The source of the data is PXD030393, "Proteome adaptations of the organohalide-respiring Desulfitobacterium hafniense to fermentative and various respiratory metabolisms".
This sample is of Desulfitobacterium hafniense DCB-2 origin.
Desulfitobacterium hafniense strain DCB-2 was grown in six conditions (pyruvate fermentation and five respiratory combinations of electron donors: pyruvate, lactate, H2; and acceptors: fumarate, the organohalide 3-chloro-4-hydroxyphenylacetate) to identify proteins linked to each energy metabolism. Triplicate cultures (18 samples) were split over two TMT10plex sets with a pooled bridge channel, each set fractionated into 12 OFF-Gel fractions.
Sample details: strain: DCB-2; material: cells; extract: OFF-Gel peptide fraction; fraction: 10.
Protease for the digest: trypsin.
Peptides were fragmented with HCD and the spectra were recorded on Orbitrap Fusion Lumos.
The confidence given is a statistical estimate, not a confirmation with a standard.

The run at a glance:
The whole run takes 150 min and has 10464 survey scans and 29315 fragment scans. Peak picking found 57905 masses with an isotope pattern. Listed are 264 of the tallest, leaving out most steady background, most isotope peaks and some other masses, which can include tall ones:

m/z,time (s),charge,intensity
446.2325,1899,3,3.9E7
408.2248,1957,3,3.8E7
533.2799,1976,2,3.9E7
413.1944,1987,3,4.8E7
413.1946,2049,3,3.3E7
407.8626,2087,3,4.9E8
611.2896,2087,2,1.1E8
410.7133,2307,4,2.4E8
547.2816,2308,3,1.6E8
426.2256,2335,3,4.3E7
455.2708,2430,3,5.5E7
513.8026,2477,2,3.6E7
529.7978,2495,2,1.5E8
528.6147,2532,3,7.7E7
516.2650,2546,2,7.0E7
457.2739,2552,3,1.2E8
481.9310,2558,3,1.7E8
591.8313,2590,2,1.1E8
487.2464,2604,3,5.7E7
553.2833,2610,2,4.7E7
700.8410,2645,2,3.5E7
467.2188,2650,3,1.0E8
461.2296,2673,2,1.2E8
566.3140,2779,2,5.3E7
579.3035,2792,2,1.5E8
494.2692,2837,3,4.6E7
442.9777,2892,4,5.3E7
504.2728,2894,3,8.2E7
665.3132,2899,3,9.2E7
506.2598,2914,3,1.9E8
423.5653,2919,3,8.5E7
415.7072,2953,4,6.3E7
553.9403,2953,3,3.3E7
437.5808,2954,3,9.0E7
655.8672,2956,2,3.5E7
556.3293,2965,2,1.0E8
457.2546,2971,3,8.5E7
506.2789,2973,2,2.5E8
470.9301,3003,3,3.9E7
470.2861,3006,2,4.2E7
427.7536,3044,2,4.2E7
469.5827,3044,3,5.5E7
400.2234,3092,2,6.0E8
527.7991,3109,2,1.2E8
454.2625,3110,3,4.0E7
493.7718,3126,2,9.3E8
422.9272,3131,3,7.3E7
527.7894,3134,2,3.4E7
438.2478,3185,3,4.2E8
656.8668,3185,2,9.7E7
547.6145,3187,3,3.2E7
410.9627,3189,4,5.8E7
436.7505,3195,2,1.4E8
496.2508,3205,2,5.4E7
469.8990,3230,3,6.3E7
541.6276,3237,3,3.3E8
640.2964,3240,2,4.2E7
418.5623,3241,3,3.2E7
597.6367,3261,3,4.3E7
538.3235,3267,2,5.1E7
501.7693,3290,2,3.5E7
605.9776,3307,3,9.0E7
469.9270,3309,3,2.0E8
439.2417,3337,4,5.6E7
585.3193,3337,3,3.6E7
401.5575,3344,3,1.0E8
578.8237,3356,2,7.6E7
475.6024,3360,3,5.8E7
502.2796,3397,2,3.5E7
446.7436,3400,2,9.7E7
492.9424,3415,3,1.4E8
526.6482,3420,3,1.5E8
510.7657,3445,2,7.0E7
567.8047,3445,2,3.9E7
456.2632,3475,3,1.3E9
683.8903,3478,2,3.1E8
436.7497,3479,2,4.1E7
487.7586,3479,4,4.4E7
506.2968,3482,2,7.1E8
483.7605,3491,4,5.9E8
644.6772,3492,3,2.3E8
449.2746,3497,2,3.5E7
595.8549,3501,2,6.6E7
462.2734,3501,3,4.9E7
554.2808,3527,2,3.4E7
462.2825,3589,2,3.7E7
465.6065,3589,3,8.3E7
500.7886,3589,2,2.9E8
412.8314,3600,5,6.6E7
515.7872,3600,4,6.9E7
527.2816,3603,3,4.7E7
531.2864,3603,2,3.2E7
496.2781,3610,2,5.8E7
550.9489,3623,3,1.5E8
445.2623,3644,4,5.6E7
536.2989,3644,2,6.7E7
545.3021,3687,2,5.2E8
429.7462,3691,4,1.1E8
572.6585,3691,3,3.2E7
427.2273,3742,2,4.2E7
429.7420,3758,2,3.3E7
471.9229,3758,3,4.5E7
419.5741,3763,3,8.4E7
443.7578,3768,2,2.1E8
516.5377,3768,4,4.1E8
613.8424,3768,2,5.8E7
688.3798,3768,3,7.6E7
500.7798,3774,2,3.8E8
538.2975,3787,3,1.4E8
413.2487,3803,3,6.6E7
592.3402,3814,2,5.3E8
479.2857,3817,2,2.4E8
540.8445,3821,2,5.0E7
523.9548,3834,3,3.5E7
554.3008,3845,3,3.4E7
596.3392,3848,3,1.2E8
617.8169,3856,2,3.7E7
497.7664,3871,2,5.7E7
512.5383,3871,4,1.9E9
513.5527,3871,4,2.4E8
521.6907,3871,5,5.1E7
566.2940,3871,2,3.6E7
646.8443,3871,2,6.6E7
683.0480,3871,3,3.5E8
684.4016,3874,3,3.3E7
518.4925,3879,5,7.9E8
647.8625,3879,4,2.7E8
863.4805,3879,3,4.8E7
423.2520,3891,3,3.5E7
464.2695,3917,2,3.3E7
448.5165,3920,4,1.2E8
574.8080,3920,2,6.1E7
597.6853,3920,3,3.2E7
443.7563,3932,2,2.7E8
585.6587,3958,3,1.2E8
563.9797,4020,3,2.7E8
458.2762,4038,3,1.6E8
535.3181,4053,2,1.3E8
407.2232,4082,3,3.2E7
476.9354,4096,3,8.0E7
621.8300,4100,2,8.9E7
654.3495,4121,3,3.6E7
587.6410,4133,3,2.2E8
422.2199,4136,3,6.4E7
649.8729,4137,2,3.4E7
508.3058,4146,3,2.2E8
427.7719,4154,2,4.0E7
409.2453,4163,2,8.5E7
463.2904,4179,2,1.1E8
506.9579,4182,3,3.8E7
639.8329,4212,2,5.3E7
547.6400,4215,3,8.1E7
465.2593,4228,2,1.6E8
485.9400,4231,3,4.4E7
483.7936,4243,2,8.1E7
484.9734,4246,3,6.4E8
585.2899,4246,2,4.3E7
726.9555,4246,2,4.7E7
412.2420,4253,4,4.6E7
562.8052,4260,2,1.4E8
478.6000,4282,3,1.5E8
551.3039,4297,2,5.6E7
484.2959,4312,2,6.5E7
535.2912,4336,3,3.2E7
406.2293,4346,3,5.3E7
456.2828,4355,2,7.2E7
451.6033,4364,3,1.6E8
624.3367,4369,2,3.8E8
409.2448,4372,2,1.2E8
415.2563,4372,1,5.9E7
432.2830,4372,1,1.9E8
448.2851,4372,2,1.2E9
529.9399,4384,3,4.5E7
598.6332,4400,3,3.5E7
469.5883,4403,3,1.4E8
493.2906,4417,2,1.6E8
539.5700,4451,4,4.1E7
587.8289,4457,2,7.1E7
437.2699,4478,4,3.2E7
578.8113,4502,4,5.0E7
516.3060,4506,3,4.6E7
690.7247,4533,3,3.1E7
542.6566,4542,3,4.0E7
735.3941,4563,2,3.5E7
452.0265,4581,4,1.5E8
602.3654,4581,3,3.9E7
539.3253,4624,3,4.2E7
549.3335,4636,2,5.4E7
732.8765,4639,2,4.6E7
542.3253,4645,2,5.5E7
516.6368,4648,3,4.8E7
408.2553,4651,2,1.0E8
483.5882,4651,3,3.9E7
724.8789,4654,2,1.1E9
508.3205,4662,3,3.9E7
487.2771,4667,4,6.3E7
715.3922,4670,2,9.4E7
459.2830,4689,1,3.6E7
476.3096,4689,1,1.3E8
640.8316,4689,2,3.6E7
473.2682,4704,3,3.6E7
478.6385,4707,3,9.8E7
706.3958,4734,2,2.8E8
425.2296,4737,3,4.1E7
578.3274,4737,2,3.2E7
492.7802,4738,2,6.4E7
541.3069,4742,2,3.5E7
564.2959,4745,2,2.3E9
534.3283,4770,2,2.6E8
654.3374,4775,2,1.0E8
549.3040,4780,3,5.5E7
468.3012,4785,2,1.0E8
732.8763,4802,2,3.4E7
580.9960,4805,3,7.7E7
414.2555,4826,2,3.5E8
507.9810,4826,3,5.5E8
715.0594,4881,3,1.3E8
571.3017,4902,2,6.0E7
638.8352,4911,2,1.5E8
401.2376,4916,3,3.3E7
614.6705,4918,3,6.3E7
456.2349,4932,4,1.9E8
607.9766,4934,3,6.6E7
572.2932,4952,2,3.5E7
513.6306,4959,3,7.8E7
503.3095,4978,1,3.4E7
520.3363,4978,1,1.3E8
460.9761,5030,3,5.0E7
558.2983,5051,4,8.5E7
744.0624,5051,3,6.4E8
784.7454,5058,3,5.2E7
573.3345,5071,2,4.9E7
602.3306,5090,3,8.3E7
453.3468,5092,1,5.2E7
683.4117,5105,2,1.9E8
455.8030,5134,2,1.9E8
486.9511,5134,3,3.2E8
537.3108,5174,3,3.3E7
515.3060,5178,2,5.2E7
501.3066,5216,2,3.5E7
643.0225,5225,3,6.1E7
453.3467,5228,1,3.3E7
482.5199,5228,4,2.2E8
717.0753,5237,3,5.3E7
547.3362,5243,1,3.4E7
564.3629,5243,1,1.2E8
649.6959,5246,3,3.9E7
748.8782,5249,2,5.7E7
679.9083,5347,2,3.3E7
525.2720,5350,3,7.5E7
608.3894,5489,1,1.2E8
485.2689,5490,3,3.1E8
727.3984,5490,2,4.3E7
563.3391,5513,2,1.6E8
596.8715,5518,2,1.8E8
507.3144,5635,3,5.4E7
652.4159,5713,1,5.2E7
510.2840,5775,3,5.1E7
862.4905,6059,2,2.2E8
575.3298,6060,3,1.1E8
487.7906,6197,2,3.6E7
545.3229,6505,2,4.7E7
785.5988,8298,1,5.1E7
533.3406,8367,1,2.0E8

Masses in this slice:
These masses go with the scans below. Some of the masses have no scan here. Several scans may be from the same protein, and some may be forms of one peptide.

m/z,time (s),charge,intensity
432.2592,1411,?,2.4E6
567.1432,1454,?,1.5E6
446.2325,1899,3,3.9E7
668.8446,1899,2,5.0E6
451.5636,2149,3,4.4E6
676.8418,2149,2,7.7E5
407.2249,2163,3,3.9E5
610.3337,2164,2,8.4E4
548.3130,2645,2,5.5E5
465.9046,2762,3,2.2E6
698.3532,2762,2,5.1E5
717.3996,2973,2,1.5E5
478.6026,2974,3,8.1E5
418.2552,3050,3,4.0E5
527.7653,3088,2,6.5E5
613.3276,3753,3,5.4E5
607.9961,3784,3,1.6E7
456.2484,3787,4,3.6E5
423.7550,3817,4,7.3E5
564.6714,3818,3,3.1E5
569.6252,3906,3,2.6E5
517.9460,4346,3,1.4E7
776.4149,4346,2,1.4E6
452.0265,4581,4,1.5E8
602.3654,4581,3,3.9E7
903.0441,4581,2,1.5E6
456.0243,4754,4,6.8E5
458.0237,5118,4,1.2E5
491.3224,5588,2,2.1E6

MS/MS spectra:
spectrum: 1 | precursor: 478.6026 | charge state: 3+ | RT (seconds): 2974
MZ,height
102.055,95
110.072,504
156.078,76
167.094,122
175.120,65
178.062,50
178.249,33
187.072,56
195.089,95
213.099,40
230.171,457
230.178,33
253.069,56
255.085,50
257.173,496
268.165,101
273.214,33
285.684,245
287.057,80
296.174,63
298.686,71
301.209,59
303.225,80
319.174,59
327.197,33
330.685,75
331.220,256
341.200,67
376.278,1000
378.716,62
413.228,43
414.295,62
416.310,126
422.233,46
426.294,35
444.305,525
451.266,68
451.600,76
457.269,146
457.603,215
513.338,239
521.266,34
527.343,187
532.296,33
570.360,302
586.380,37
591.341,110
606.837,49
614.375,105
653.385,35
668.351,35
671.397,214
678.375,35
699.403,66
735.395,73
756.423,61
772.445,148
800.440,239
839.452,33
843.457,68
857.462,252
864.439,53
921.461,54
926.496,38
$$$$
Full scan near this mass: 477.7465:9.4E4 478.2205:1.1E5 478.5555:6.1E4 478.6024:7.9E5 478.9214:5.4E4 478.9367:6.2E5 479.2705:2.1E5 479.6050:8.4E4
What each peak is: 376.278 is y1+ | 513.338 is y2+ | 257.173 is y2++ | 570.360 is y3+ | 285.684 is y3++ | 699.403 is y4+ | 756.423 is y5+ | 378.716 is y5++ | 843.457 is y6+ | 422.233 is y6++ | 331.220 is b1+ | 444.305 is b2+ | 591.341 is b3+ | 678.375 is b4+ | 735.395 is b5+ | 864.439 is b6+ | 921.461 is b7+ | 341.200 is y4-H2O++ | 413.228 is y6-H2O++ | 926.496 is y7-CH4SO+ | 426.294 is b2-H2O+ | 527.343 is b3-CH4SO+ | 614.375 is b4-CH4SO+ | 671.397 is b5-CH4SO+ | 800.440 is b6-CH4SO+ | 857.462 is b7-CH4SO+ | 303.225 is a1+ | 416.310 is a2+ | 457.269 is precursor-CH4SO+++ | 167.094 is int(GH-CO) | 187.072 is int(GE) | 195.089 is int(GH) | 102.055 is imm E | 110.072 is imm H | 230.171 is tag ion | 457.603 is precursor-CH4SO+++ iso1
Assignment: (+229.16)-TLM(+15.99)SGEGHK(+229.16)
Conf.: high
From: DNA-directed RNA polymerase subunit beta (rpoB, B8G1V8)

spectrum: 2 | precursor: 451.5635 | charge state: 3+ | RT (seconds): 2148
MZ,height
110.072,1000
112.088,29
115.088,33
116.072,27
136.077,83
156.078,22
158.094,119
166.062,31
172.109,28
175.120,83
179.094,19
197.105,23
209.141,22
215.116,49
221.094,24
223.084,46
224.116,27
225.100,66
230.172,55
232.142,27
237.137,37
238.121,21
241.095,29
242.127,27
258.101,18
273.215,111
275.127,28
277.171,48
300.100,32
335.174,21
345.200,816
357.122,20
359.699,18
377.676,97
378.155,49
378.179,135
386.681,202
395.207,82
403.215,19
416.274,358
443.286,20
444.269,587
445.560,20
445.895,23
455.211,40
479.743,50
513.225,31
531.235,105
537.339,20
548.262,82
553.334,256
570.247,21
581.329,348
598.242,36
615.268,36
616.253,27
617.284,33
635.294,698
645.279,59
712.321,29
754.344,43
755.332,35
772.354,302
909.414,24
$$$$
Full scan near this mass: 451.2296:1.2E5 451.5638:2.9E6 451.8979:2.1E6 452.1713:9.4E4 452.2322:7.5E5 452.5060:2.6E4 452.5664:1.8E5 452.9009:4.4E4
What each peak is: 175.120 is y1+ | 232.142 is y2+ | 395.207 is y3+ | 548.262 is y4+ | 635.294 is y5+ | 772.354 is y6+ | 386.681 is y6++ | 909.414 is y7+ | 455.211 is y7++ | 345.200 is b1+ | 444.269 is b2+ | 581.329 is b3+ | 359.699 is b4++ | 403.215 is b5++ | 479.743 is b6++ | 158.094 is y1-NH3+ | 215.116 is y2-NH3+ | 378.179 is y3-NH3+ | 531.235 is y4-NH3+ | 617.284 is y5-H2O+ | 754.344 is y6-H2O+ | 755.332 is y6-NH3+ | 377.676 is y6-H2O++ | 416.274 is a2+ | 553.334 is a3+ | 445.560 is precursor-H2O+++ | 197.105 is int(HS-CO) | 209.141 is int(VH-CO) | 221.094 is int(YG) | 223.084 is int(SH(+15.99)-H2O) | 225.100 is int(HS) | 237.137 is int(VH) | 241.095 is int(SH(+15.99)) | 275.127 is int(HH) | 378.155 is int(HSH(+15.99)) | 110.072 is imm H | 112.088 is imm R-NH3 | 136.077 is imm Y | 230.172 is tag ion | 445.895 is precursor-H2O+++ iso1
Assignment: (+229.16)-DVHHSH(+15.99)YGR
Conf.: fairly high
From: DNA-directed RNA polymerase subunit beta (rpoB, B8G1V8)

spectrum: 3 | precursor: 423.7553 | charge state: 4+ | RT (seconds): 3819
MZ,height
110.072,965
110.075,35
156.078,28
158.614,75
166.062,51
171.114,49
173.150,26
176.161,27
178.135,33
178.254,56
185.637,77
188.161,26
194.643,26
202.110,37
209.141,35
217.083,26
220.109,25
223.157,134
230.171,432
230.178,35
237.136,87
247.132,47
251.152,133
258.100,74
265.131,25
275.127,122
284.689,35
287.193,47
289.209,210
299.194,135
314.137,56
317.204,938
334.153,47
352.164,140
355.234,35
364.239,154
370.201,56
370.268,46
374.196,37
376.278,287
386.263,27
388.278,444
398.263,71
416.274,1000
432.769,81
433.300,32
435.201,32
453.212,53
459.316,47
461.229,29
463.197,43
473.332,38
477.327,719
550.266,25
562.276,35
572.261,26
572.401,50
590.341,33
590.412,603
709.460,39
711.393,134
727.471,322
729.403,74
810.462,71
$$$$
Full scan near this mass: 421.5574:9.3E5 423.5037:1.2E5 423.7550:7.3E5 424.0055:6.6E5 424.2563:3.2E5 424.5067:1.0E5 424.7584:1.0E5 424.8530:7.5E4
What each peak is: 376.278 is y1+ | 477.327 is y2+ | 590.412 is y3+ | 727.471 is y4+ | 364.239 is y4++ | 432.769 is y5++ | 590.341 is y8++ | 317.204 is b1+ | 416.274 is b2+ | 729.403 is b5+ | 459.316 is y2-H2O+ | 572.401 is y3-H2O+ | 287.193 is y3-NH3++ | 709.460 is y4-H2O+ | 355.234 is y4-H2O++ | 398.263 is b2-H2O+ | 711.393 is b5-H2O+ | 810.462 is b6-H2O+ | 289.209 is a1+ | 388.278 is a2+ | 209.141 is int(VH-CO) | 217.083 is int(TD) | 223.157 is int(HL-CO) | 237.136 is int(VH) | 247.132 is int(HH-CO) | 251.152 is int(HL) | 275.127 is int(HH) | 314.137 is int(PTD) | 352.164 is int(DVH) | 374.196 is int(VHH) | 453.212 is int(TDVH) | 550.266 is int(PTDVH) | 110.072 is imm H | 230.171 is tag ion
Assignment: (+229.16)-SVPTDVHHLTK(+229.16)
Conf.: high
From: DNA-directed RNA polymerase subunit beta (rpoB, B8G1V8)

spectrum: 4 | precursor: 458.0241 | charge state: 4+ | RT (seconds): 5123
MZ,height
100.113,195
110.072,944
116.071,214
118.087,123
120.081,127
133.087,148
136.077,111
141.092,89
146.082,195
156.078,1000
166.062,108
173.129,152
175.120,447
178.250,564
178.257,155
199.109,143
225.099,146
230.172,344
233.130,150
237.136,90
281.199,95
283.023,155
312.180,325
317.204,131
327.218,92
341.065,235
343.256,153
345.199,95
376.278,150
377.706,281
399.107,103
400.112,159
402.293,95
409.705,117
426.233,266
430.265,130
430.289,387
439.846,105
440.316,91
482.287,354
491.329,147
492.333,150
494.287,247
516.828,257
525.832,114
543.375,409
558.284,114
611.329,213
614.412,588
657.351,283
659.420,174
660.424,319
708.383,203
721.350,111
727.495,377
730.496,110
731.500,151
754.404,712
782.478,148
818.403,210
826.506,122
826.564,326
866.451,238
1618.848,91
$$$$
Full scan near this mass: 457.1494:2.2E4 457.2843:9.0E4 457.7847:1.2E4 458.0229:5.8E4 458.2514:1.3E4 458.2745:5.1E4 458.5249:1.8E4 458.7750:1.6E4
What each peak is: 175.120 is y1+ | 312.180 is y2+ | 482.287 is y4+ | 611.329 is y5+ | 708.383 is y6+ | 866.451 is y8+ | 317.204 is b1+ | 430.289 is b2+ | 543.375 is b3+ | 614.412 is b4+ | 727.495 is b5+ | 826.564 is b6+ | 525.832 is b8++ | 516.828 is b8-H2O++ | 402.293 is a2+ | 110.072 is imm H | 230.172 is tag ion
Assignment: (+229.16)-SILAIVHSAPEGIHR
Conf.: high
From: Pyruvate phosphate dikinase PEP/pyruvate-binding (Dhaf_1117, B8FZV3)

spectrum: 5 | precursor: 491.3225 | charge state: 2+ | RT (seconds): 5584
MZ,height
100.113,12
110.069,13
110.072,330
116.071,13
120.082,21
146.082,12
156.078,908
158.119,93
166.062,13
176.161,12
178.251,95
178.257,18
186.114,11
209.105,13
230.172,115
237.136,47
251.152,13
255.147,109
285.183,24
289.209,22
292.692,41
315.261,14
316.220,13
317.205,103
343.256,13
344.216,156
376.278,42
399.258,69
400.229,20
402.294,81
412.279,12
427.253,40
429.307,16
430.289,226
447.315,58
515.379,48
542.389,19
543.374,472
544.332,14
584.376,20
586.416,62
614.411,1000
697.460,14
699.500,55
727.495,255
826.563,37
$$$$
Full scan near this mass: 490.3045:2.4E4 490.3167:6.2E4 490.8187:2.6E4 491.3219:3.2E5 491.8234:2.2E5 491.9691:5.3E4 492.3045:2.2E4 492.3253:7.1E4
Relative to scan 4, the neutral mass is about 847.44 Da lighter. Shared peaks include that scan's b1+, b2+, b3+, b4+, b5+ and b6+.
What each peak is: 156.078 is y1+ | 255.147 is y2+ | 317.205 is b1+ | 430.289 is b2+ | 543.374 is b3+ | 614.411 is b4+ | 727.495 is b5+ | 826.563 is b6+ | 237.136 is y2-H2O+ | 412.279 is b2-H2O+ | 289.209 is a1+ | 402.294 is a2+ | 515.379 is a3+ | 586.416 is a4+ | 699.500 is a5+ | 110.072 is imm H | 230.172 is tag ion
Assignment: (+229.16)-SILAIVH
Conf.: high
From: Pyruvate phosphate dikinase PEP/pyruvate-binding (Dhaf_1117, B8FZV3)

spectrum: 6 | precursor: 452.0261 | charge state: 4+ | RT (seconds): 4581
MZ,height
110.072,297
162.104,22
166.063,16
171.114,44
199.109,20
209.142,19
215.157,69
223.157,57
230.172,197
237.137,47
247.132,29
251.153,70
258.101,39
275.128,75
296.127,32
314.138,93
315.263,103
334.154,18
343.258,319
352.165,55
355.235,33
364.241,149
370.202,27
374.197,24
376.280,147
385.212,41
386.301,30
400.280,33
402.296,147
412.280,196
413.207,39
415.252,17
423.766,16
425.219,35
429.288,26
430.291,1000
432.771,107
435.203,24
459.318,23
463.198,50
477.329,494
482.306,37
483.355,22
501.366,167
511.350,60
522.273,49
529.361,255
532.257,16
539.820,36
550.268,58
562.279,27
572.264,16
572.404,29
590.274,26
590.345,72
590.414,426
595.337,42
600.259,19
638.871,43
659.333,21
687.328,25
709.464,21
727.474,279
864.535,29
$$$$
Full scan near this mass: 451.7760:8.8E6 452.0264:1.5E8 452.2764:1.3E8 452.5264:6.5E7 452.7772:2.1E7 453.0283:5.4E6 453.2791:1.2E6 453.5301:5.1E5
Compared with scan 3, the neutral mass is about 113.08 Da heavier. Recurring here: scan 3's y1+, y2+, y3+, y4+, y4++, y5++ and y8++. Shifted by that mass: that scan's b1+ to 430.291 (b2+ here), b2+ to 529.361 (b3+ here).
What each peak is: 376.280 is y1+ | 477.329 is y2+ | 590.414 is y3+ | 727.474 is y4+ | 364.241 is y4++ | 864.535 is y5+ | 432.771 is y5++ | 482.306 is y6++ | 539.820 is y7++ | 590.345 is y8++ | 638.871 is y9++ | 343.258 is b1+ | 430.291 is b2+ | 529.361 is b3+ | 459.318 is y2-H2O+ | 572.404 is y3-H2O+ | 709.464 is y4-H2O+ | 355.235 is y4-H2O++ | 423.766 is y5-H2O++ | 412.280 is b2-H2O+ | 511.350 is b3-H2O+ | 315.263 is a1+ | 402.296 is a2+ | 501.366 is a3+ | 171.114 is int(PT-CO) | 199.109 is int(PT) | 209.142 is int(VH-CO) | 223.157 is int(HL-CO) | 237.137 is int(VH) | 247.132 is int(HH-CO) | 251.153 is int(HL) | 275.128 is int(HH) | 296.127 is int(PTD-H2O) | 314.138 is int(PTD) | 352.165 is int(DVH) | 374.197 is int(VHH) | 385.212 is int(SVPT) | 413.207 is int(VPTD) | 550.268 is int(PTDVH) | 687.328 is int(PTDVHH) | 110.072 is imm H | 230.172 is tag ion
Assignment: (+229.16)-LSVPTDVHHLTK(+229.16)
Conf.: high
From: DNA-directed RNA polymerase subunit beta (rpoB, B8G1V8)

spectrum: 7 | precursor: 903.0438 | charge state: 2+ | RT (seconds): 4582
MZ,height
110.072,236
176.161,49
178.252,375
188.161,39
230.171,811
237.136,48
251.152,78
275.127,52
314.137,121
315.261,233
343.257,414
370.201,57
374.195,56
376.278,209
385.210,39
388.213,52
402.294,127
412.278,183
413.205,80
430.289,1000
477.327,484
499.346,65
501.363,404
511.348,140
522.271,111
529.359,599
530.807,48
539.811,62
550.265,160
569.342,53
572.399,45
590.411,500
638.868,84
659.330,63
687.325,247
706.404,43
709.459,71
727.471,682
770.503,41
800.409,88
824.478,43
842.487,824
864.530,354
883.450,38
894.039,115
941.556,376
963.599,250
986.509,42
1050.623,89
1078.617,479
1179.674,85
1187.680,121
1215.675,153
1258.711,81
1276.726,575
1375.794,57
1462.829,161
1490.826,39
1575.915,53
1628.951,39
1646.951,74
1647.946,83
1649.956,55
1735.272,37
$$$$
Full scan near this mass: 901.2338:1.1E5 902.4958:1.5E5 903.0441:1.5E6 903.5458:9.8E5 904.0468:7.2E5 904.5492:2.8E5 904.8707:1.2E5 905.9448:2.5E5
The same neutral mass as scan 6, in a different charge state and at about the same time. The peaks in common include that scan's b2+, b3+, y1+, y2+, y3+, y4+, y5+ and y9++.
What each peak is: 376.278 is y1+ | 477.327 is y2+ | 590.411 is y3+ | 727.471 is y4+ | 864.530 is y5+ | 963.599 is y6+ | 1179.674 is y8+ | 1276.726 is y9+ | 638.868 is y9++ | 1375.794 is y10+ | 1462.829 is y11+ | 343.257 is b1+ | 430.289 is b2+ | 529.359 is b3+ | 842.487 is b6+ | 941.556 is b7+ | 1078.617 is b8+ | 539.811 is b8++ | 1215.675 is b9+ | 572.399 is y3-H2O+ | 709.459 is y4-H2O+ | 1258.711 is y9-H2O+ | 412.278 is b2-H2O+ | 511.348 is b3-H2O+ | 824.478 is b6-H2O+ | 530.807 is b8-H2O++ | 706.404 is b11-H2O++ | 315.261 is a1+ | 402.294 is a2+ | 501.363 is a3+ | 1050.623 is a8+ | 1187.680 is a9+ | 894.039 is precursor-H2O++ | 237.136 is int(VH) | 251.152 is int(HL) | 275.127 is int(HH) | 314.137 is int(PTD) | 374.195 is int(VHH) | 385.210 is int(SVPT) | 388.213 is int(HHL) | 413.205 is int(VPTD) | 550.265 is int(PTDVH) | 687.325 is int(PTDVHH) | 110.072 is imm H | 230.171 is tag ion
Assignment: (+229.16)-LSVPTDVHHLTK(+229.16)
Conf.: high
From: DNA-directed RNA polymerase subunit beta (rpoB, B8G1V8)

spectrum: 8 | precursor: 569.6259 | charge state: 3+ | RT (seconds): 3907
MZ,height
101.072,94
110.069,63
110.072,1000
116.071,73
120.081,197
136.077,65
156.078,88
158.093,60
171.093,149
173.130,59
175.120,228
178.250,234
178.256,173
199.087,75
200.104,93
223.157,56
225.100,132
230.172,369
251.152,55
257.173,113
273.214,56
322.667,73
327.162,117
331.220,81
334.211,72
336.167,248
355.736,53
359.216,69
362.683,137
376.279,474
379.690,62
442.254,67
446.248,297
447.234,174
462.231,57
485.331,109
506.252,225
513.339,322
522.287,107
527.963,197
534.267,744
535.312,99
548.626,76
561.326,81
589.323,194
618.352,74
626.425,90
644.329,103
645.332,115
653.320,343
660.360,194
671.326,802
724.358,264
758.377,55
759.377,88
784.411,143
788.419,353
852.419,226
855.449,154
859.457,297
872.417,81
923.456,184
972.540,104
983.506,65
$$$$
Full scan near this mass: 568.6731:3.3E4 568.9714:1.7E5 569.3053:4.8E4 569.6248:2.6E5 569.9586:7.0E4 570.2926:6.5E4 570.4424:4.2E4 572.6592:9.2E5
What each peak is: 175.120 is y1+ | 447.234 is y4+ | 534.267 is y5+ | 671.326 is y6+ | 336.167 is y6++ | 784.411 is y7+ | 855.449 is y8+ | 983.506 is y9+ | 359.216 is b1+ | 506.252 is b2+ | 653.320 is b3+ | 724.358 is b4+ | 852.419 is b5+ | 923.456 is b6+ | 158.093 is y1-NH3+ | 327.162 is y6-H2O++ | 442.254 is b2-CH4SO+ | 589.323 is b3-CH4SO+ | 660.360 is b4-CH4SO+ | 788.419 is b5-CH4SO+ | 859.457 is b6-CH4SO+ | 972.540 is b7-CH4SO+ | 331.220 is a1+ | 200.104 is int(AQ) | 223.157 is int(IH-CO) | 225.100 is int(HS) | 251.152 is int(IH) | 101.072 is imm Q | 110.072 is imm H | 120.081 is imm F | 230.172 is tag ion
Assignment: (+229.16)-EM(+15.99)FAQAIHSASNR
Conf.: low
Other possibilities: (+229.16)-EM(+15.99)FAQAIHNASSR [low]
The fragments do not clearly separate these candidates.
From: Sigma54 specific transcriptional regulator, Fis family (Dhaf_2983, B8FYT3), if the peptide is right

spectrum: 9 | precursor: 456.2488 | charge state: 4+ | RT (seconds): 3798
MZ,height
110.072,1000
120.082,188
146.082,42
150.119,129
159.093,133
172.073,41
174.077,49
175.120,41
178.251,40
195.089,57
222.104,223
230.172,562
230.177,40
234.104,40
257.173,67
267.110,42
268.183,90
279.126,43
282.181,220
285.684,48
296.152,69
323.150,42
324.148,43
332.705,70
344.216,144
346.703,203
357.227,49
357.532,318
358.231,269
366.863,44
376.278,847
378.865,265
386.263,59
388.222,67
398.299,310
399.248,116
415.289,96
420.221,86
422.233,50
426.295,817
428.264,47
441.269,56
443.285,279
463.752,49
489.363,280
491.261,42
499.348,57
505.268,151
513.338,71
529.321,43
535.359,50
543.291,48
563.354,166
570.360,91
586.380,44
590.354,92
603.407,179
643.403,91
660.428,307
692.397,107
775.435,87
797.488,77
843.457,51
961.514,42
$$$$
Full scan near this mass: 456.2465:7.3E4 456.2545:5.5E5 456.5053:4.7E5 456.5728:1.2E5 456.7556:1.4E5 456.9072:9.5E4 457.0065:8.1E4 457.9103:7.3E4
Relative to scan 1, the neutral mass is about 388.18 Da heavier. Shared peaks include that scan's y1+, y2+, y2++, y3+, y3++, y6+ and y6++.
What each peak is: 376.278 is y1+ | 513.338 is y2+ | 257.173 is y2++ | 570.360 is y3+ | 285.684 is y3++ | 843.457 is y6+ | 422.233 is y6++ | 358.231 is b1+ | 505.268 is b2+ | 543.291 is y8-H2O++ | 441.269 is b2-CH4SO+ | 961.514 is b6-H2O+ | 590.354 is a3+ | 110.072 is imm H | 230.172 is tag ion
Assignment: (+229.16)-QM(+15.99)LTLM(+15.99)SGEGHK(+229.16)
Conf.: high
From: DNA-directed RNA polymerase subunit beta (rpoB, B8G1V8)

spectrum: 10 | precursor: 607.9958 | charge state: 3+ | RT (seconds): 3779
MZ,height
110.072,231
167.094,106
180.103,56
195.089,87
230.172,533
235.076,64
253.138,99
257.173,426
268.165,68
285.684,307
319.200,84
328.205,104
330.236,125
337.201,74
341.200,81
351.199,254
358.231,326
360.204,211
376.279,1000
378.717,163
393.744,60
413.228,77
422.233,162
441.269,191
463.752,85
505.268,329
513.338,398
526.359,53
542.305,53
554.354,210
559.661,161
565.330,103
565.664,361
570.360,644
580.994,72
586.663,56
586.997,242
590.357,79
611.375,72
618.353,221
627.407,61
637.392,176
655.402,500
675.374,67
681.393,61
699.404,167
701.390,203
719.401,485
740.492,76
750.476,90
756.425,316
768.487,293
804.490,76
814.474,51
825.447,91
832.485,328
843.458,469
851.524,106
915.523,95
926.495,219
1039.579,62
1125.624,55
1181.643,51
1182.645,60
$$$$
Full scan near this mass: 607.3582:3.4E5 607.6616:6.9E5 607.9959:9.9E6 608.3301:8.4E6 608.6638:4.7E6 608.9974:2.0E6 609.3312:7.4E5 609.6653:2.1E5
The same neutral mass as scan 9, in a different charge state and at about the same time. Shared peaks include that scan's b2+, y1+, y2+, y2++, y3+, y3++, y6+ and y6++.
What each peak is: 376.279 is y1+ | 513.338 is y2+ | 257.173 is y2++ | 570.360 is y3+ | 285.684 is y3++ | 699.404 is y4+ | 756.425 is y5+ | 378.717 is y5++ | 843.458 is y6+ | 422.233 is y6++ | 358.231 is b1+ | 505.268 is b2+ | 618.353 is b3+ | 719.401 is b4+ | 832.485 is b5+ | 681.393 is y4-H2O+ | 341.200 is y4-H2O++ | 825.447 is y6-H2O+ | 413.228 is y6-H2O++ | 926.495 is y7-CH4SO+ | 1039.579 is y8-CH4SO+ | 441.269 is b2-CH4SO+ | 554.354 is b3-CH4SO+ | 655.402 is b4-CH4SO+ | 701.390 is b4-H2O+ | 768.487 is b5-CH4SO+ | 814.474 is b5-H2O+ | 915.523 is b6-CH4SO+ | 330.236 is a1+ | 590.357 is a3+ | 804.490 is a5+ | 586.663 is precursor-CH4SO+++ | 167.094 is int(GH-CO) | 195.089 is int(GH) | 235.076 is int(M(+15.99)S) | 110.072 is imm H | 230.172 is tag ion
Assignment: (+229.16)-QM(+15.99)LTLM(+15.99)SGEGHK(+229.16)
Conf.: high
From: DNA-directed RNA polymerase subunit beta (rpoB, B8G1V8)

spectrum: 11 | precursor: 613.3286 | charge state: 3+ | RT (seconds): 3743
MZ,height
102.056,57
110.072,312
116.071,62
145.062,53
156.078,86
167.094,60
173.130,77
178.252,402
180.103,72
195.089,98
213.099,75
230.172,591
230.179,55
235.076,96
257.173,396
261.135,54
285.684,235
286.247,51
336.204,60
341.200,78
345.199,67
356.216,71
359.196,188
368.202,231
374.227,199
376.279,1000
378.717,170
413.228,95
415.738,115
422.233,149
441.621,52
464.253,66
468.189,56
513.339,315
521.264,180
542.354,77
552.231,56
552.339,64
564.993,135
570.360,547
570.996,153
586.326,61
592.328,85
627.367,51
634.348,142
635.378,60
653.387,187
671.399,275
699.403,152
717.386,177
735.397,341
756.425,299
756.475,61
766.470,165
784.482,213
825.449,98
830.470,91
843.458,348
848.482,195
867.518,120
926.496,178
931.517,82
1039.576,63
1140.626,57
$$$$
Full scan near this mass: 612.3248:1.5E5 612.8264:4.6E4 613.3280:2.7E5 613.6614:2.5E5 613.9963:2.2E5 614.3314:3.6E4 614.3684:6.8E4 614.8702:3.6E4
Compared with scan 9, this peptide measures about 16.00 Da heavier. Shared peaks include that scan's y1+, y2+, y2++, y3+, y3++, y6+ and y6++. Shifted by that mass: that scan's b2+ to 521.264.
What each peak is: 376.279 is y1+ | 513.339 is y2+ | 257.173 is y2++ | 570.360 is y3+ | 285.684 is y3++ | 699.403 is y4+ | 756.425 is y5+ | 378.717 is y5++ | 843.458 is y6+ | 422.233 is y6++ | 521.264 is b2+ | 634.348 is b3+ | 735.397 is b4+ | 848.482 is b5+ | 341.200 is y4-H2O++ | 825.449 is y6-H2O+ | 413.228 is y6-H2O++ | 926.496 is y7-CH4SO+ | 1039.576 is y8-CH4SO+ | 1140.626 is y9-CH4SO+ | 717.386 is b4-H2O+ | 830.470 is b5-H2O+ | 931.517 is b6-CH4SO+ | 145.062 is int(SG) | 167.094 is int(GH-CO) | 195.089 is int(GH) | 235.076 is int(M(+15.99)S) | 102.056 is imm E | 110.072 is imm H | 230.172 is tag ion
Assignment: (+229.16)-QM(+31.99)LTLM(+15.99)SGEGHK(+229.16)
Conf.: fairly high
From: DNA-directed RNA polymerase subunit beta (rpoB, B8G1V8)

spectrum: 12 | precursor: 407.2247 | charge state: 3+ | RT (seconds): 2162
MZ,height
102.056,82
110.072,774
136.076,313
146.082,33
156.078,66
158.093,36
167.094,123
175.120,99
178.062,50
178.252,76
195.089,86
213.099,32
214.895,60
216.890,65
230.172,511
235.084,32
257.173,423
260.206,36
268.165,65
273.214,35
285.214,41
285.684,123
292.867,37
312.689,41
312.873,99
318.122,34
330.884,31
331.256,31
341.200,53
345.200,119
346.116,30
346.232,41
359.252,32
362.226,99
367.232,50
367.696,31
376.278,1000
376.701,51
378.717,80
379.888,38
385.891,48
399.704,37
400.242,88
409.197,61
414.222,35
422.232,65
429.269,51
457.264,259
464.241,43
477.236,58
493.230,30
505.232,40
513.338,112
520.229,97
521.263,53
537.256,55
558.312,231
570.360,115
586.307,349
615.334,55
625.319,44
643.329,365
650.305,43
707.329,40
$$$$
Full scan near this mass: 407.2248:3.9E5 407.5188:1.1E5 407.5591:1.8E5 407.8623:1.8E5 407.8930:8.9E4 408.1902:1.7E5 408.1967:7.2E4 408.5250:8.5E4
Relative to scan 1, this peptide measures about 214.13 Da lighter. Recurring here: scan 1's y1+, y2+, y2++, y3+, y3++, y5++ and y6++. Moved by the same mass: scan 1's b4+ to 464.241 (b2+ here), b5+ to 521.263 (b3+ here), b6+ to 650.305 (b4+ here), b7+ to 707.329 (b5+ here).
What each peak is: 376.278 is y1+ | 513.338 is y2+ | 257.173 is y2++ | 570.360 is y3+ | 285.684 is y3++ | 378.717 is y5++ | 422.232 is y6++ | 464.241 is b2+ | 521.263 is b3+ | 650.305 is b4+ | 707.329 is b5+ | 359.252 is y1-NH3+ | 341.200 is y4-H2O++ | 400.242 is b2-CH4SO+ | 457.264 is b3-CH4SO+ | 586.307 is b4-CH4SO+ | 643.329 is b5-CH4SO+ | 385.891 is precursor-CH4SO+++ | 102.056 is imm E | 110.072 is imm H | 230.172 is tag ion
Assignment: (+229.16)-M(+15.99)SGEGHK(+229.16)
Conf.: high
From: DNA-directed RNA polymerase subunit beta (rpoB, B8G1V8)

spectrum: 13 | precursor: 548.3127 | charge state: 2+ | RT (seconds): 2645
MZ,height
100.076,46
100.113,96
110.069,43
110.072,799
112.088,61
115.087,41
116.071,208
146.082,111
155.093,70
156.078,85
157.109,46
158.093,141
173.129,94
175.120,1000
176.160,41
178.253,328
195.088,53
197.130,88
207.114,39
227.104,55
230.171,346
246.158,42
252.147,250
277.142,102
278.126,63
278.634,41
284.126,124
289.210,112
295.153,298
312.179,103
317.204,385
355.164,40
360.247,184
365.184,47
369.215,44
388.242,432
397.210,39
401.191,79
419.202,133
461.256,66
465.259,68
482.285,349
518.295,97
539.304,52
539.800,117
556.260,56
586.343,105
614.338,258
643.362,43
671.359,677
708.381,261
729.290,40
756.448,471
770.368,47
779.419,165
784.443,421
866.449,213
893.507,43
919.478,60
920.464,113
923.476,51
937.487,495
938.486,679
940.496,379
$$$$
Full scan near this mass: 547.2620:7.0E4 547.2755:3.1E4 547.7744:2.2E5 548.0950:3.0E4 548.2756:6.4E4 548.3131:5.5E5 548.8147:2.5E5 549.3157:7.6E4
Relative to scan 4, the neutral mass is about 733.46 Da lighter. Recurring here: that scan's b1+, y1+, y2+, y4+ and y6+.
What each peak is: 175.120 is y1+ | 312.179 is y2+ | 482.285 is y4+ | 708.381 is y6+ | 779.419 is y7+ | 317.204 is b1+ | 388.242 is b2+ | 614.338 is b4+ | 671.359 is b5+ | 784.443 is b6+ | 461.256 is b7++ | 157.109 is y1-H2O+ | 158.093 is y1-NH3+ | 295.153 is y2-NH3+ | 465.259 is y4-NH3+ | 289.210 is a1+ | 360.247 is a2+ | 586.343 is a4+ | 643.362 is a5+ | 756.448 is a6+ | 539.304 is precursor-H2O++ | 539.800 is precursor-NH3++ | 227.104 is int(PE) | 284.126 is int(PEG) | 355.164 is int(APEG) | 397.210 is int(PEGI) | 110.072 is imm H | 112.088 is imm R-NH3 | 230.171 is tag ion
Assignment: (+229.16)-SAPEGIHR
Conf.: high
From: Pyruvate phosphate dikinase PEP/pyruvate-binding (Dhaf_1117, B8FZV3)

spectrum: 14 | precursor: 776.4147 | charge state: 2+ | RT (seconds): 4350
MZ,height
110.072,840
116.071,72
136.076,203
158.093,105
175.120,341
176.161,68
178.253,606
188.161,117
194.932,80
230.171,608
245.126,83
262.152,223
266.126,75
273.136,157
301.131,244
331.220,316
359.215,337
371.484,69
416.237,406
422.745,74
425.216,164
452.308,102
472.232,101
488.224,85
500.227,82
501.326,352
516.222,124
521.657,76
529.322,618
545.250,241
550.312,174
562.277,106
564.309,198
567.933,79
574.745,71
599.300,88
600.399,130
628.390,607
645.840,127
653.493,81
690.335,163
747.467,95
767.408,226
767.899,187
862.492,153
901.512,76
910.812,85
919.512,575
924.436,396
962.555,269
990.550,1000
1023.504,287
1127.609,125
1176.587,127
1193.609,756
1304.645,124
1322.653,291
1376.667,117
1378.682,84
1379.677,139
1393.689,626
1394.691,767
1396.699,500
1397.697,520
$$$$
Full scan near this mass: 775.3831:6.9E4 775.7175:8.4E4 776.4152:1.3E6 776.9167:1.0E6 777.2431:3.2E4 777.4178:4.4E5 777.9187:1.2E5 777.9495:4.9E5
What each peak is: 175.120 is y1+ | 262.152 is y2+ | 425.216 is y3+ | 562.277 is y4+ | 690.335 is y6+ | 924.436 is y8+ | 1023.504 is y9+ | 1193.609 is y11+ | 359.215 is b1+ | 416.237 is b2+ | 529.322 is b3+ | 628.390 is b4+ | 862.492 is b6+ | 919.512 is b7+ | 990.550 is b8+ | 1127.609 is b9+ | 564.309 is b9++ | 645.840 is b10++ | 158.093 is y1-NH3+ | 245.126 is y2-NH3+ | 545.250 is y4-NH3+ | 1176.587 is y11-NH3+ | 331.220 is a1+ | 501.326 is a3+ | 600.399 is a4+ | 962.555 is a8+ | 767.408 is precursor-H2O++ | 767.899 is precursor-NH3++ | 266.126 is int(GAH) | 273.136 is int(HY-CO) | 301.131 is int(HY) | 110.072 is imm H | 136.076 is imm Y | 230.171 is tag ion
Assignment: (+229.16)-EGLVFSGAHYSR
Conf.: high
From: Probable nitronate monooxygenase (Dhaf_3815, B8FRS1)

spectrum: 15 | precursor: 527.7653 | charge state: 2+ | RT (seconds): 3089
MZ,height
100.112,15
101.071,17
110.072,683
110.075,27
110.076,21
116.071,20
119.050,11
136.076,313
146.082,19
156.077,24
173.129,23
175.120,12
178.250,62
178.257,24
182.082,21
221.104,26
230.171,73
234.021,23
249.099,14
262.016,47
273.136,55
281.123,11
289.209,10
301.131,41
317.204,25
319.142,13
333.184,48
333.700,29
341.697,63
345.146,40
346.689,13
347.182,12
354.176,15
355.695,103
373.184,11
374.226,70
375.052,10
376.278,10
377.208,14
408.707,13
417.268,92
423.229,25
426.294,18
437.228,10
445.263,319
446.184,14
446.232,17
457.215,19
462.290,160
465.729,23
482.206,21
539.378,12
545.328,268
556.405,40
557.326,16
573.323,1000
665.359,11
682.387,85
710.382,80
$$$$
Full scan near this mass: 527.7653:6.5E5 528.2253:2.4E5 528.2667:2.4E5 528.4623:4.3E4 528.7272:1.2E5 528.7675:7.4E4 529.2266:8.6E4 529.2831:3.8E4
What each peak is: 182.082 is y1+ | 345.146 is y2+ | 482.206 is y3+ | 317.204 is b1+ | 374.226 is b2+ | 445.263 is b3+ | 573.323 is b4+ | 710.382 is b5+ | 355.695 is b5++ | 437.228 is b6++ | 346.689 is b5-H2O++ | 347.182 is b5-NH3++ | 289.209 is a1+ | 417.268 is a3+ | 545.328 is a4+ | 682.387 is a5+ | 273.136 is int(HY-CO) | 301.131 is int(HY) | 101.071 is imm Q | 110.072 is imm H | 136.076 is imm Y | 230.171 is tag ion
Assignment: (+229.16)-SGAQHYY
Conf.: fairly high
From: Pyruvate phosphate dikinase PEP/pyruvate-binding (Dhaf_1117, B8FZV3)

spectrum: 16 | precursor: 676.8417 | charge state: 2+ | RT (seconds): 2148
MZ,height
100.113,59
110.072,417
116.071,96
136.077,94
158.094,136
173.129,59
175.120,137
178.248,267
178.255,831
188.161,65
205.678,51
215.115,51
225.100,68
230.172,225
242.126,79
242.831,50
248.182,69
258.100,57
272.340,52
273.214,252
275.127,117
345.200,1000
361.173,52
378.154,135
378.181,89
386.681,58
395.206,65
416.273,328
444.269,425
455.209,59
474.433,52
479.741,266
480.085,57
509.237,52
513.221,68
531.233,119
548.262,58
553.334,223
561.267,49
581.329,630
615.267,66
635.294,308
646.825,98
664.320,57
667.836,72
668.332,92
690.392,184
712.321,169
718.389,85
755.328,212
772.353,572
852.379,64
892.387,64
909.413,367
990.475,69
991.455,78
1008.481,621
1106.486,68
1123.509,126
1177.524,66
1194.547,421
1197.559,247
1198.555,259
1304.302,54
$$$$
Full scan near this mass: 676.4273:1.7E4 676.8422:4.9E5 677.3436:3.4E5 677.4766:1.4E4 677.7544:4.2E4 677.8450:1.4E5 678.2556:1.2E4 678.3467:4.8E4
Same neutral mass as scan 2, at another charge and at about the same time. Shared peaks include scan 2's y1+, y3+, y4+, y5+, y6+, y6++, y7+ and y7++.
What each peak is: 175.120 is y1+ | 395.206 is y3+ | 548.262 is y4+ | 635.294 is y5+ | 772.353 is y6+ | 386.681 is y6++ | 909.413 is y7+ | 455.209 is y7++ | 1008.481 is y8+ | 345.200 is b1+ | 444.269 is b2+ | 581.329 is b3+ | 718.389 is b4+ | 479.741 is b6++ | 158.094 is y1-NH3+ | 215.115 is y2-NH3+ | 378.181 is y3-NH3+ | 531.233 is y4-NH3+ | 755.328 is y6-NH3+ | 892.387 is y7-NH3+ | 990.475 is y8-H2O+ | 991.455 is y8-NH3+ | 416.273 is a2+ | 553.334 is a3+ | 690.392 is a4+ | 667.836 is precursor-H2O++ | 668.332 is precursor-NH3++ | 225.100 is int(HS) | 275.127 is int(HH) | 378.154 is int(HSH(+15.99)) | 110.072 is imm H | 136.077 is imm Y | 230.172 is tag ion
Assignment: (+229.16)-DVHHSH(+15.99)YGR
Conf.: fairly high
From: DNA-directed RNA polymerase subunit beta (rpoB, B8G1V8)

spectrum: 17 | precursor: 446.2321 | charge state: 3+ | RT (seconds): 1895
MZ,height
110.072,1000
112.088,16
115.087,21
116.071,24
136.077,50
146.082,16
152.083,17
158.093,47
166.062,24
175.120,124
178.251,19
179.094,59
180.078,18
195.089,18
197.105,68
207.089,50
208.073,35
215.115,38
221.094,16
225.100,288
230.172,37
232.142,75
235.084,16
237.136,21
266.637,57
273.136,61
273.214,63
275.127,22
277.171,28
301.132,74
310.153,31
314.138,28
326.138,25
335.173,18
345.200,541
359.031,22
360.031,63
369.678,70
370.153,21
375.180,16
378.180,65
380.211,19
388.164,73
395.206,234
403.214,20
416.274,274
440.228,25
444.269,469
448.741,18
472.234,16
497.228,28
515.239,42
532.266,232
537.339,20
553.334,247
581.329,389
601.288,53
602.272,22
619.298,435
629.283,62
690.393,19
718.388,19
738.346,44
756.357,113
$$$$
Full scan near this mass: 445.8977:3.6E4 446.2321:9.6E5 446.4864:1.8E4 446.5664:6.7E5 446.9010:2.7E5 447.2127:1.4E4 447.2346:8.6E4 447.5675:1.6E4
Compared with scan 2, the neutral mass is about 15.99 Da lighter. Shared peaks include that scan's b1+, b2+, b3+, b5++, y1+, y2+ and y3+. Shifted by that mass: that scan's y4+ to 532.266, y5+ to 619.298, y6+ to 756.357.
What each peak is: 175.120 is y1+ | 232.142 is y2+ | 395.206 is y3+ | 532.266 is y4+ | 266.637 is y4++ | 619.298 is y5+ | 310.153 is y5++ | 756.357 is y6+ | 345.200 is b1+ | 444.269 is b2+ | 581.329 is b3+ | 718.388 is b4+ | 403.214 is b5++ | 158.093 is y1-NH3+ | 215.115 is y2-NH3+ | 378.180 is y3-NH3+ | 515.239 is y4-NH3+ | 601.288 is y5-H2O+ | 602.272 is y5-NH3+ | 738.346 is y6-H2O+ | 369.678 is y6-H2O++ | 416.274 is a2+ | 553.334 is a3+ | 690.393 is a4+ | 440.228 is precursor-H2O+++ | 197.105 is int(HS-CO) | 207.089 is int(HS-H2O) | 221.094 is int(YG) | 225.100 is int(HS) | 237.136 is int(VH) | 273.136 is int(HY-CO) | 275.127 is int(HH) | 301.132 is int(HY) | 370.153 is int(SHY-H2O) | 388.164 is int(SHY) | 110.072 is imm H | 112.088 is imm R-NH3 | 136.077 is imm Y | 230.172 is tag ion
Assignment: (+229.16)-DVHHSHYGR
Conf.: high
From: DNA-directed RNA polymerase subunit beta (rpoB, B8G1V8)

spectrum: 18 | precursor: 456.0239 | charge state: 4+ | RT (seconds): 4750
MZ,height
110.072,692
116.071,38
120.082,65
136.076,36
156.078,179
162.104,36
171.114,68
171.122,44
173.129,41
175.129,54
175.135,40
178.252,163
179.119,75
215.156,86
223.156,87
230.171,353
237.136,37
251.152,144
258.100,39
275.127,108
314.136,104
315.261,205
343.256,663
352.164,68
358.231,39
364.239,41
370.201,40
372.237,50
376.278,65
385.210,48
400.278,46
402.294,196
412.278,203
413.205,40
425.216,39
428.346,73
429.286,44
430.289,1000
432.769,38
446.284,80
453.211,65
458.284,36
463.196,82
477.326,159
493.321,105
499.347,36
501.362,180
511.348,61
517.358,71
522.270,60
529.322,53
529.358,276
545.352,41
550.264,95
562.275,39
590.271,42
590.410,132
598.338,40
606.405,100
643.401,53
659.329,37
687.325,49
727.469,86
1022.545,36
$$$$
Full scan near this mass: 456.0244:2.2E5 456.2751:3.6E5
What each peak is: 376.278 is y1+ | 477.326 is y2+ | 590.410 is y3+ | 727.469 is y4+ | 364.239 is y4++ | 432.769 is y5++ | 343.256 is b1+ | 430.289 is b2+ | 529.358 is b3+ | 412.278 is b2-H2O+ | 511.348 is b3-H2O+ | 315.261 is a1+ | 402.294 is a2+ | 501.362 is a3+ | 223.156 is int(HL-CO) | 237.136 is int(VH) | 251.152 is int(HL) | 275.127 is int(HH) | 352.164 is int(DVH) | 453.211 is int(TDVH) | 110.072 is imm H | 230.171 is tag ion
Assignment: (+229.16)-LSVP(+15.99)TDVHHLTK(+229.16)
Conf.: very low
Other possibilities: (+229.16)-LSVPTDVH(+15.99)HLTK(+229.16) [very low]
Too few site-determining ions to place the modification firmly.
From: DNA-directed RNA polymerase subunit beta (rpoB, B8G1V8), if the peptide is right

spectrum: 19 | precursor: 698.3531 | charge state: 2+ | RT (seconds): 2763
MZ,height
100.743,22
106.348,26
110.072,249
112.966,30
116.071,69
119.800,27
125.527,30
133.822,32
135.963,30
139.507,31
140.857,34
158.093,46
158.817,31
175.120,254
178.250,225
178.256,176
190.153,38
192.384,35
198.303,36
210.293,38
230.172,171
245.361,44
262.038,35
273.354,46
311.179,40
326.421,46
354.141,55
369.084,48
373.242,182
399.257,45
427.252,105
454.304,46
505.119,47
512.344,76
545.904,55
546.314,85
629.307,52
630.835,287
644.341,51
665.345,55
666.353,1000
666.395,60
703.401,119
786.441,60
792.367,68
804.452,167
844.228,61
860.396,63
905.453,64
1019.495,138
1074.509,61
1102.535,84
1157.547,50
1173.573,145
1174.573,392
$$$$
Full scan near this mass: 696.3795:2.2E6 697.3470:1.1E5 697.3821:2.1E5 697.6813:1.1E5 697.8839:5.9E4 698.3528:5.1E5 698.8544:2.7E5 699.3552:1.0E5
What each peak is: 175.120 is y1+ | 629.307 is y5+ | 792.367 is y6+ | 905.453 is y7+ | 1019.495 is y8+ | 158.093 is y1-NH3+ | 427.252 is b2-CH4SO+ | 703.401 is b4-CH4SO+ | 804.452 is b5-CH4SO+ | 666.353 is precursor-CH4SO++ | 110.072 is imm H | 230.172 is tag ion
Assignment: (+229.16)-M(+15.99)NIYTHSER
Conf.: high
From: Sulfur carrier protein FdhD (fdhD, B8FZL9)

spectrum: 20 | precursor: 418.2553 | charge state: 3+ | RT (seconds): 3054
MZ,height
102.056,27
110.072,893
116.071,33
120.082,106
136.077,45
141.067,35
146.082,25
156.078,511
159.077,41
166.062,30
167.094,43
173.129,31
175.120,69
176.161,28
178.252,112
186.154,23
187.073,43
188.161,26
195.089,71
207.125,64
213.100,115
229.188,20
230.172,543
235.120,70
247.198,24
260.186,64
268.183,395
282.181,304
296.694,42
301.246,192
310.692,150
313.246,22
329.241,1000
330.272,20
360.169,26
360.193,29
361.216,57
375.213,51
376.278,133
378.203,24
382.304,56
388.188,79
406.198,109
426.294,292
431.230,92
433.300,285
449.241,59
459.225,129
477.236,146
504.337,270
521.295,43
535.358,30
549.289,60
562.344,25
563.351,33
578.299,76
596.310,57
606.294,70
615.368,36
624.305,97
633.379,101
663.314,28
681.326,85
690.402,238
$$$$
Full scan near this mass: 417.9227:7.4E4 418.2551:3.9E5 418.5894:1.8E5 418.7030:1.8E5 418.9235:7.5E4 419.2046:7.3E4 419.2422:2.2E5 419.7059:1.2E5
What each peak is: 376.278 is y1+ | 433.300 is y2+ | 504.337 is y3+ | 633.379 is y4+ | 690.402 is y5+ | 329.241 is b1+ | 426.294 is b2+ | 563.351 is b3+ | 282.181 is b3++ | 310.692 is b4++ | 375.213 is b5++ | 615.368 is y4-H2O+ | 301.246 is a1+ | 535.358 is a3+ | 159.077 is int(GE-CO) | 167.094 is int(HG-CO) | 187.073 is int(GE) | 195.089 is int(HG) | 207.125 is int(PH-CO) | 235.120 is int(PH) | 102.056 is imm E | 110.072 is imm H | 230.172 is tag ion
Assignment: (+229.16)-VPHGEAGK(+229.16)
Conf.: high
From: DNA-directed RNA polymerase subunit beta (rpoB, B8G1V8)

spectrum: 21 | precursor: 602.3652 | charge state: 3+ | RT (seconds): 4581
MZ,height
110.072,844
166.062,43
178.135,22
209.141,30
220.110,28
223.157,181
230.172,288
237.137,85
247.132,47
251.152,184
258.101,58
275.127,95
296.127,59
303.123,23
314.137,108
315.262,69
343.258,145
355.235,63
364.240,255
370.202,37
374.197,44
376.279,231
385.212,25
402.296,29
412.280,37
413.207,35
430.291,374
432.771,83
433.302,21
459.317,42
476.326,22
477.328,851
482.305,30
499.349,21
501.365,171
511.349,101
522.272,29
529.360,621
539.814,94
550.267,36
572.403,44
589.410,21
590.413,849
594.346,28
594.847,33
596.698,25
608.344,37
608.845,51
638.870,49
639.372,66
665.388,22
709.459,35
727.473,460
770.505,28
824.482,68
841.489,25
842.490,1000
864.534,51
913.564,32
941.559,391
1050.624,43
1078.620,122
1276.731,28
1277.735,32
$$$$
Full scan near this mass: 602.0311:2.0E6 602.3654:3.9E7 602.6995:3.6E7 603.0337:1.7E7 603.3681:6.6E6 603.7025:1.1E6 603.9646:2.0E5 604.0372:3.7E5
Same neutral mass as scan 7, at another charge and at about the same time. Recurring here: scan 7's b8++, y1+, y2+, y3+, y4+, y5+, y9+ and y9++.
What each peak is: 376.279 is y1+ | 477.328 is y2+ | 590.413 is y3+ | 727.473 is y4+ | 364.240 is y4++ | 864.534 is y5+ | 432.771 is y5++ | 482.305 is y6++ | 1276.731 is y9+ | 638.870 is y9++ | 343.258 is b1+ | 430.291 is b2+ | 529.360 is b3+ | 842.490 is b6+ | 941.559 is b7+ | 1078.620 is b8+ | 539.814 is b8++ | 608.344 is b9++ | 459.317 is y2-H2O+ | 572.403 is y3-H2O+ | 709.459 is y4-H2O+ | 355.235 is y4-H2O++ | 412.280 is b2-H2O+ | 511.349 is b3-H2O+ | 824.482 is b6-H2O+ | 315.262 is a1+ | 402.296 is a2+ | 501.365 is a3+ | 913.564 is a7+ | 1050.624 is a8+ | 209.141 is int(VH-CO) | 223.157 is int(HL-CO) | 237.137 is int(VH) | 247.132 is int(HH-CO) | 251.152 is int(HL) | 275.127 is int(HH) | 296.127 is int(PTD-H2O) | 314.137 is int(PTD) | 374.197 is int(VHH) | 385.212 is int(SVPT) | 413.207 is int(VPTD) | 550.267 is int(PTDVH) | 110.072 is imm H | 230.172 is tag ion | 608.845 is b9++ iso1 | 639.372 is y9++ iso1 | 1277.735 is y9+ iso1
Assignment: (+229.16)-LSVPTDVHHLTK(+229.16)
Conf.: high
From: DNA-directed RNA polymerase subunit beta (rpoB, B8G1V8)

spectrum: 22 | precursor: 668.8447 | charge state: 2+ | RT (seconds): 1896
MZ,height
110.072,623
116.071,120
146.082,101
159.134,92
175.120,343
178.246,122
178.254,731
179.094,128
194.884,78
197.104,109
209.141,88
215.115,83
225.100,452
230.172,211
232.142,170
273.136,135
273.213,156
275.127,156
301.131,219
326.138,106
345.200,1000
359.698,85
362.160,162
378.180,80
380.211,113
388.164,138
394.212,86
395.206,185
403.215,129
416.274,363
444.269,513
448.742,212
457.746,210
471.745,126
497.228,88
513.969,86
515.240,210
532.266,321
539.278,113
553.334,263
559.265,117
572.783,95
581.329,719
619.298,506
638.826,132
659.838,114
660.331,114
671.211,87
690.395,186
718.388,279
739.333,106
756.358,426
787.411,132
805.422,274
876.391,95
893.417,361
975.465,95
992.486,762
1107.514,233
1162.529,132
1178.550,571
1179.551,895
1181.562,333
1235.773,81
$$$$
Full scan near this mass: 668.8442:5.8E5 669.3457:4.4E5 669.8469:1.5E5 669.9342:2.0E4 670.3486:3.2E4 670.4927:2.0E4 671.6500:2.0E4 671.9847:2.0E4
The same neutral mass as scan 17, in a different charge state and at about the same time. Shared peaks include that scan's b4+, b5++, y1+, y2+, y3+, y4+, y5+ and y6+.
What each peak is: 175.120 is y1+ | 232.142 is y2+ | 395.206 is y3+ | 532.266 is y4+ | 619.298 is y5+ | 756.358 is y6+ | 893.417 is y7+ | 992.486 is y8+ | 345.200 is b1+ | 444.269 is b2+ | 581.329 is b3+ | 718.388 is b4+ | 359.698 is b4++ | 805.422 is b5+ | 403.215 is b5++ | 471.745 is b6++ | 215.115 is y2-NH3+ | 378.180 is y3-NH3+ | 515.240 is y4-NH3+ | 739.333 is y6-NH3+ | 876.391 is y7-NH3+ | 975.465 is y8-NH3+ | 787.411 is b5-H2O+ | 394.212 is b5-H2O++ | 572.783 is b8-H2O++ | 416.274 is a2+ | 553.334 is a3+ | 690.395 is a4+ | 659.838 is precursor-H2O++ | 660.331 is precursor-NH3++ | 197.104 is int(HS-CO) | 225.100 is int(HS) | 273.136 is int(HY-CO) | 275.127 is int(HH) | 301.131 is int(HY) | 362.160 is int(HHS) | 388.164 is int(SHY) | 110.072 is imm H | 230.172 is tag ion
Assignment: (+229.16)-DVHHSHYGR
Conf.: high
From: DNA-directed RNA polymerase subunit beta (rpoB, B8G1V8)

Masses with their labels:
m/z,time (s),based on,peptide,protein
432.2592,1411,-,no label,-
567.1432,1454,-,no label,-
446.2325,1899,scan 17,(+229.16)-DVHHSHYGR,rpoB
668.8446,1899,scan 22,(+229.16)-DVHHSHYGR,rpoB
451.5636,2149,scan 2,(+229.16)-DVHHSH(+15.99)YGR,rpoB
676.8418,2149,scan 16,(+229.16)-DVHHSH(+15.99)YGR,rpoB
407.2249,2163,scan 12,(+229.16)-M(+15.99)SGEGHK(+229.16),rpoB
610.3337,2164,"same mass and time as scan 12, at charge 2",(+229.16)-M(+15.99)SGEGHK(+229.16),rpoB
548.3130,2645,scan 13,(+229.16)-SAPEGIHR,Pyruvate phosphate dikinase PEP/pyruvate-binding (B8FZV3)
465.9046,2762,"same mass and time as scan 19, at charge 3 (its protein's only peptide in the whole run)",(+229.16)-M(+15.99)NIYTHSER,fdhD (rests on one peptide)
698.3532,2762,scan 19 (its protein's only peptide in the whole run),(+229.16)-M(+15.99)NIYTHSER,fdhD (rests on one peptide)
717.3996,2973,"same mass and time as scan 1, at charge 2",(+229.16)-TLM(+15.99)SGEGHK(+229.16),rpoB
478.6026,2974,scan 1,(+229.16)-TLM(+15.99)SGEGHK(+229.16),rpoB
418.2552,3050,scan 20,(+229.16)-VPHGEAGK(+229.16),rpoB
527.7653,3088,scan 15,(+229.16)-SGAQHYY,Pyruvate phosphate dikinase PEP/pyruvate-binding (B8FZV3)
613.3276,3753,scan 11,(+229.16)-QM(+31.99)LTLM(+15.99)SGEGHK(+229.16),rpoB
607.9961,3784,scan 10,(+229.16)-QM(+15.99)LTLM(+15.99)SGEGHK(+229.16),rpoB
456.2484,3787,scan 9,(+229.16)-QM(+15.99)LTLM(+15.99)SGEGHK(+229.16),rpoB
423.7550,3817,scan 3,(+229.16)-SVPTDVHHLTK(+229.16),rpoB
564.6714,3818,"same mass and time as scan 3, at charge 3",(+229.16)-SVPTDVHHLTK(+229.16),rpoB
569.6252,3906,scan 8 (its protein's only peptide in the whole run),(+229.16)-EM(+15.99)FAQAIHSASNR (uncertain),"Sigma54 specific transcriptional regulator, Fis family (B8FYT3), if the peptide is right (rests on one peptide)"
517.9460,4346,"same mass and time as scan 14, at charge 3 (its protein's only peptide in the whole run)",(+229.16)-EGLVFSGAHYSR,Probable nitronate monooxygenase (B8FRS1) (rests on one peptide)
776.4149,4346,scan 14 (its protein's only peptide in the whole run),(+229.16)-EGLVFSGAHYSR,Probable nitronate monooxygenase (B8FRS1) (rests on one peptide)
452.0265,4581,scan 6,(+229.16)-LSVPTDVHHLTK(+229.16),rpoB
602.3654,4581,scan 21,(+229.16)-LSVPTDVHHLTK(+229.16),rpoB
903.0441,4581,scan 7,(+229.16)-LSVPTDVHHLTK(+229.16),rpoB
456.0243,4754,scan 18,(+229.16)-LSVP(+15.99)TDVHHLTK(+229.16) (only a guess),"rpoB, if the peptide is right"
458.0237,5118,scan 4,(+229.16)-SILAIVHSAPEGIHR,Pyruvate phosphate dikinase PEP/pyruvate-binding (B8FZV3)
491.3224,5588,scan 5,(+229.16)-SILAIVH,Pyruvate phosphate dikinase PEP/pyruvate-binding (B8FZV3)

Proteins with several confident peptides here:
- Scans 1, 2, 3, 6, 7, 9, 10, 11, 12, 16, 17, 20, 21 and 22: 7 peptides of DNA-directed RNA polymerase subunit beta (rpoB, B8G1V8). These scans cover residues 279-290, 299-310, 417-425 and 781-788 of its 1115 residues. Scan 18 may belong here too.
- Scans 4, 5, 13 and 15: 4 peptides of Pyruvate phosphate dikinase PEP/pyruvate-binding (Dhaf_1117, B8FZV3). These scans cover residues 104-110 and 628-642 of its 891 residues.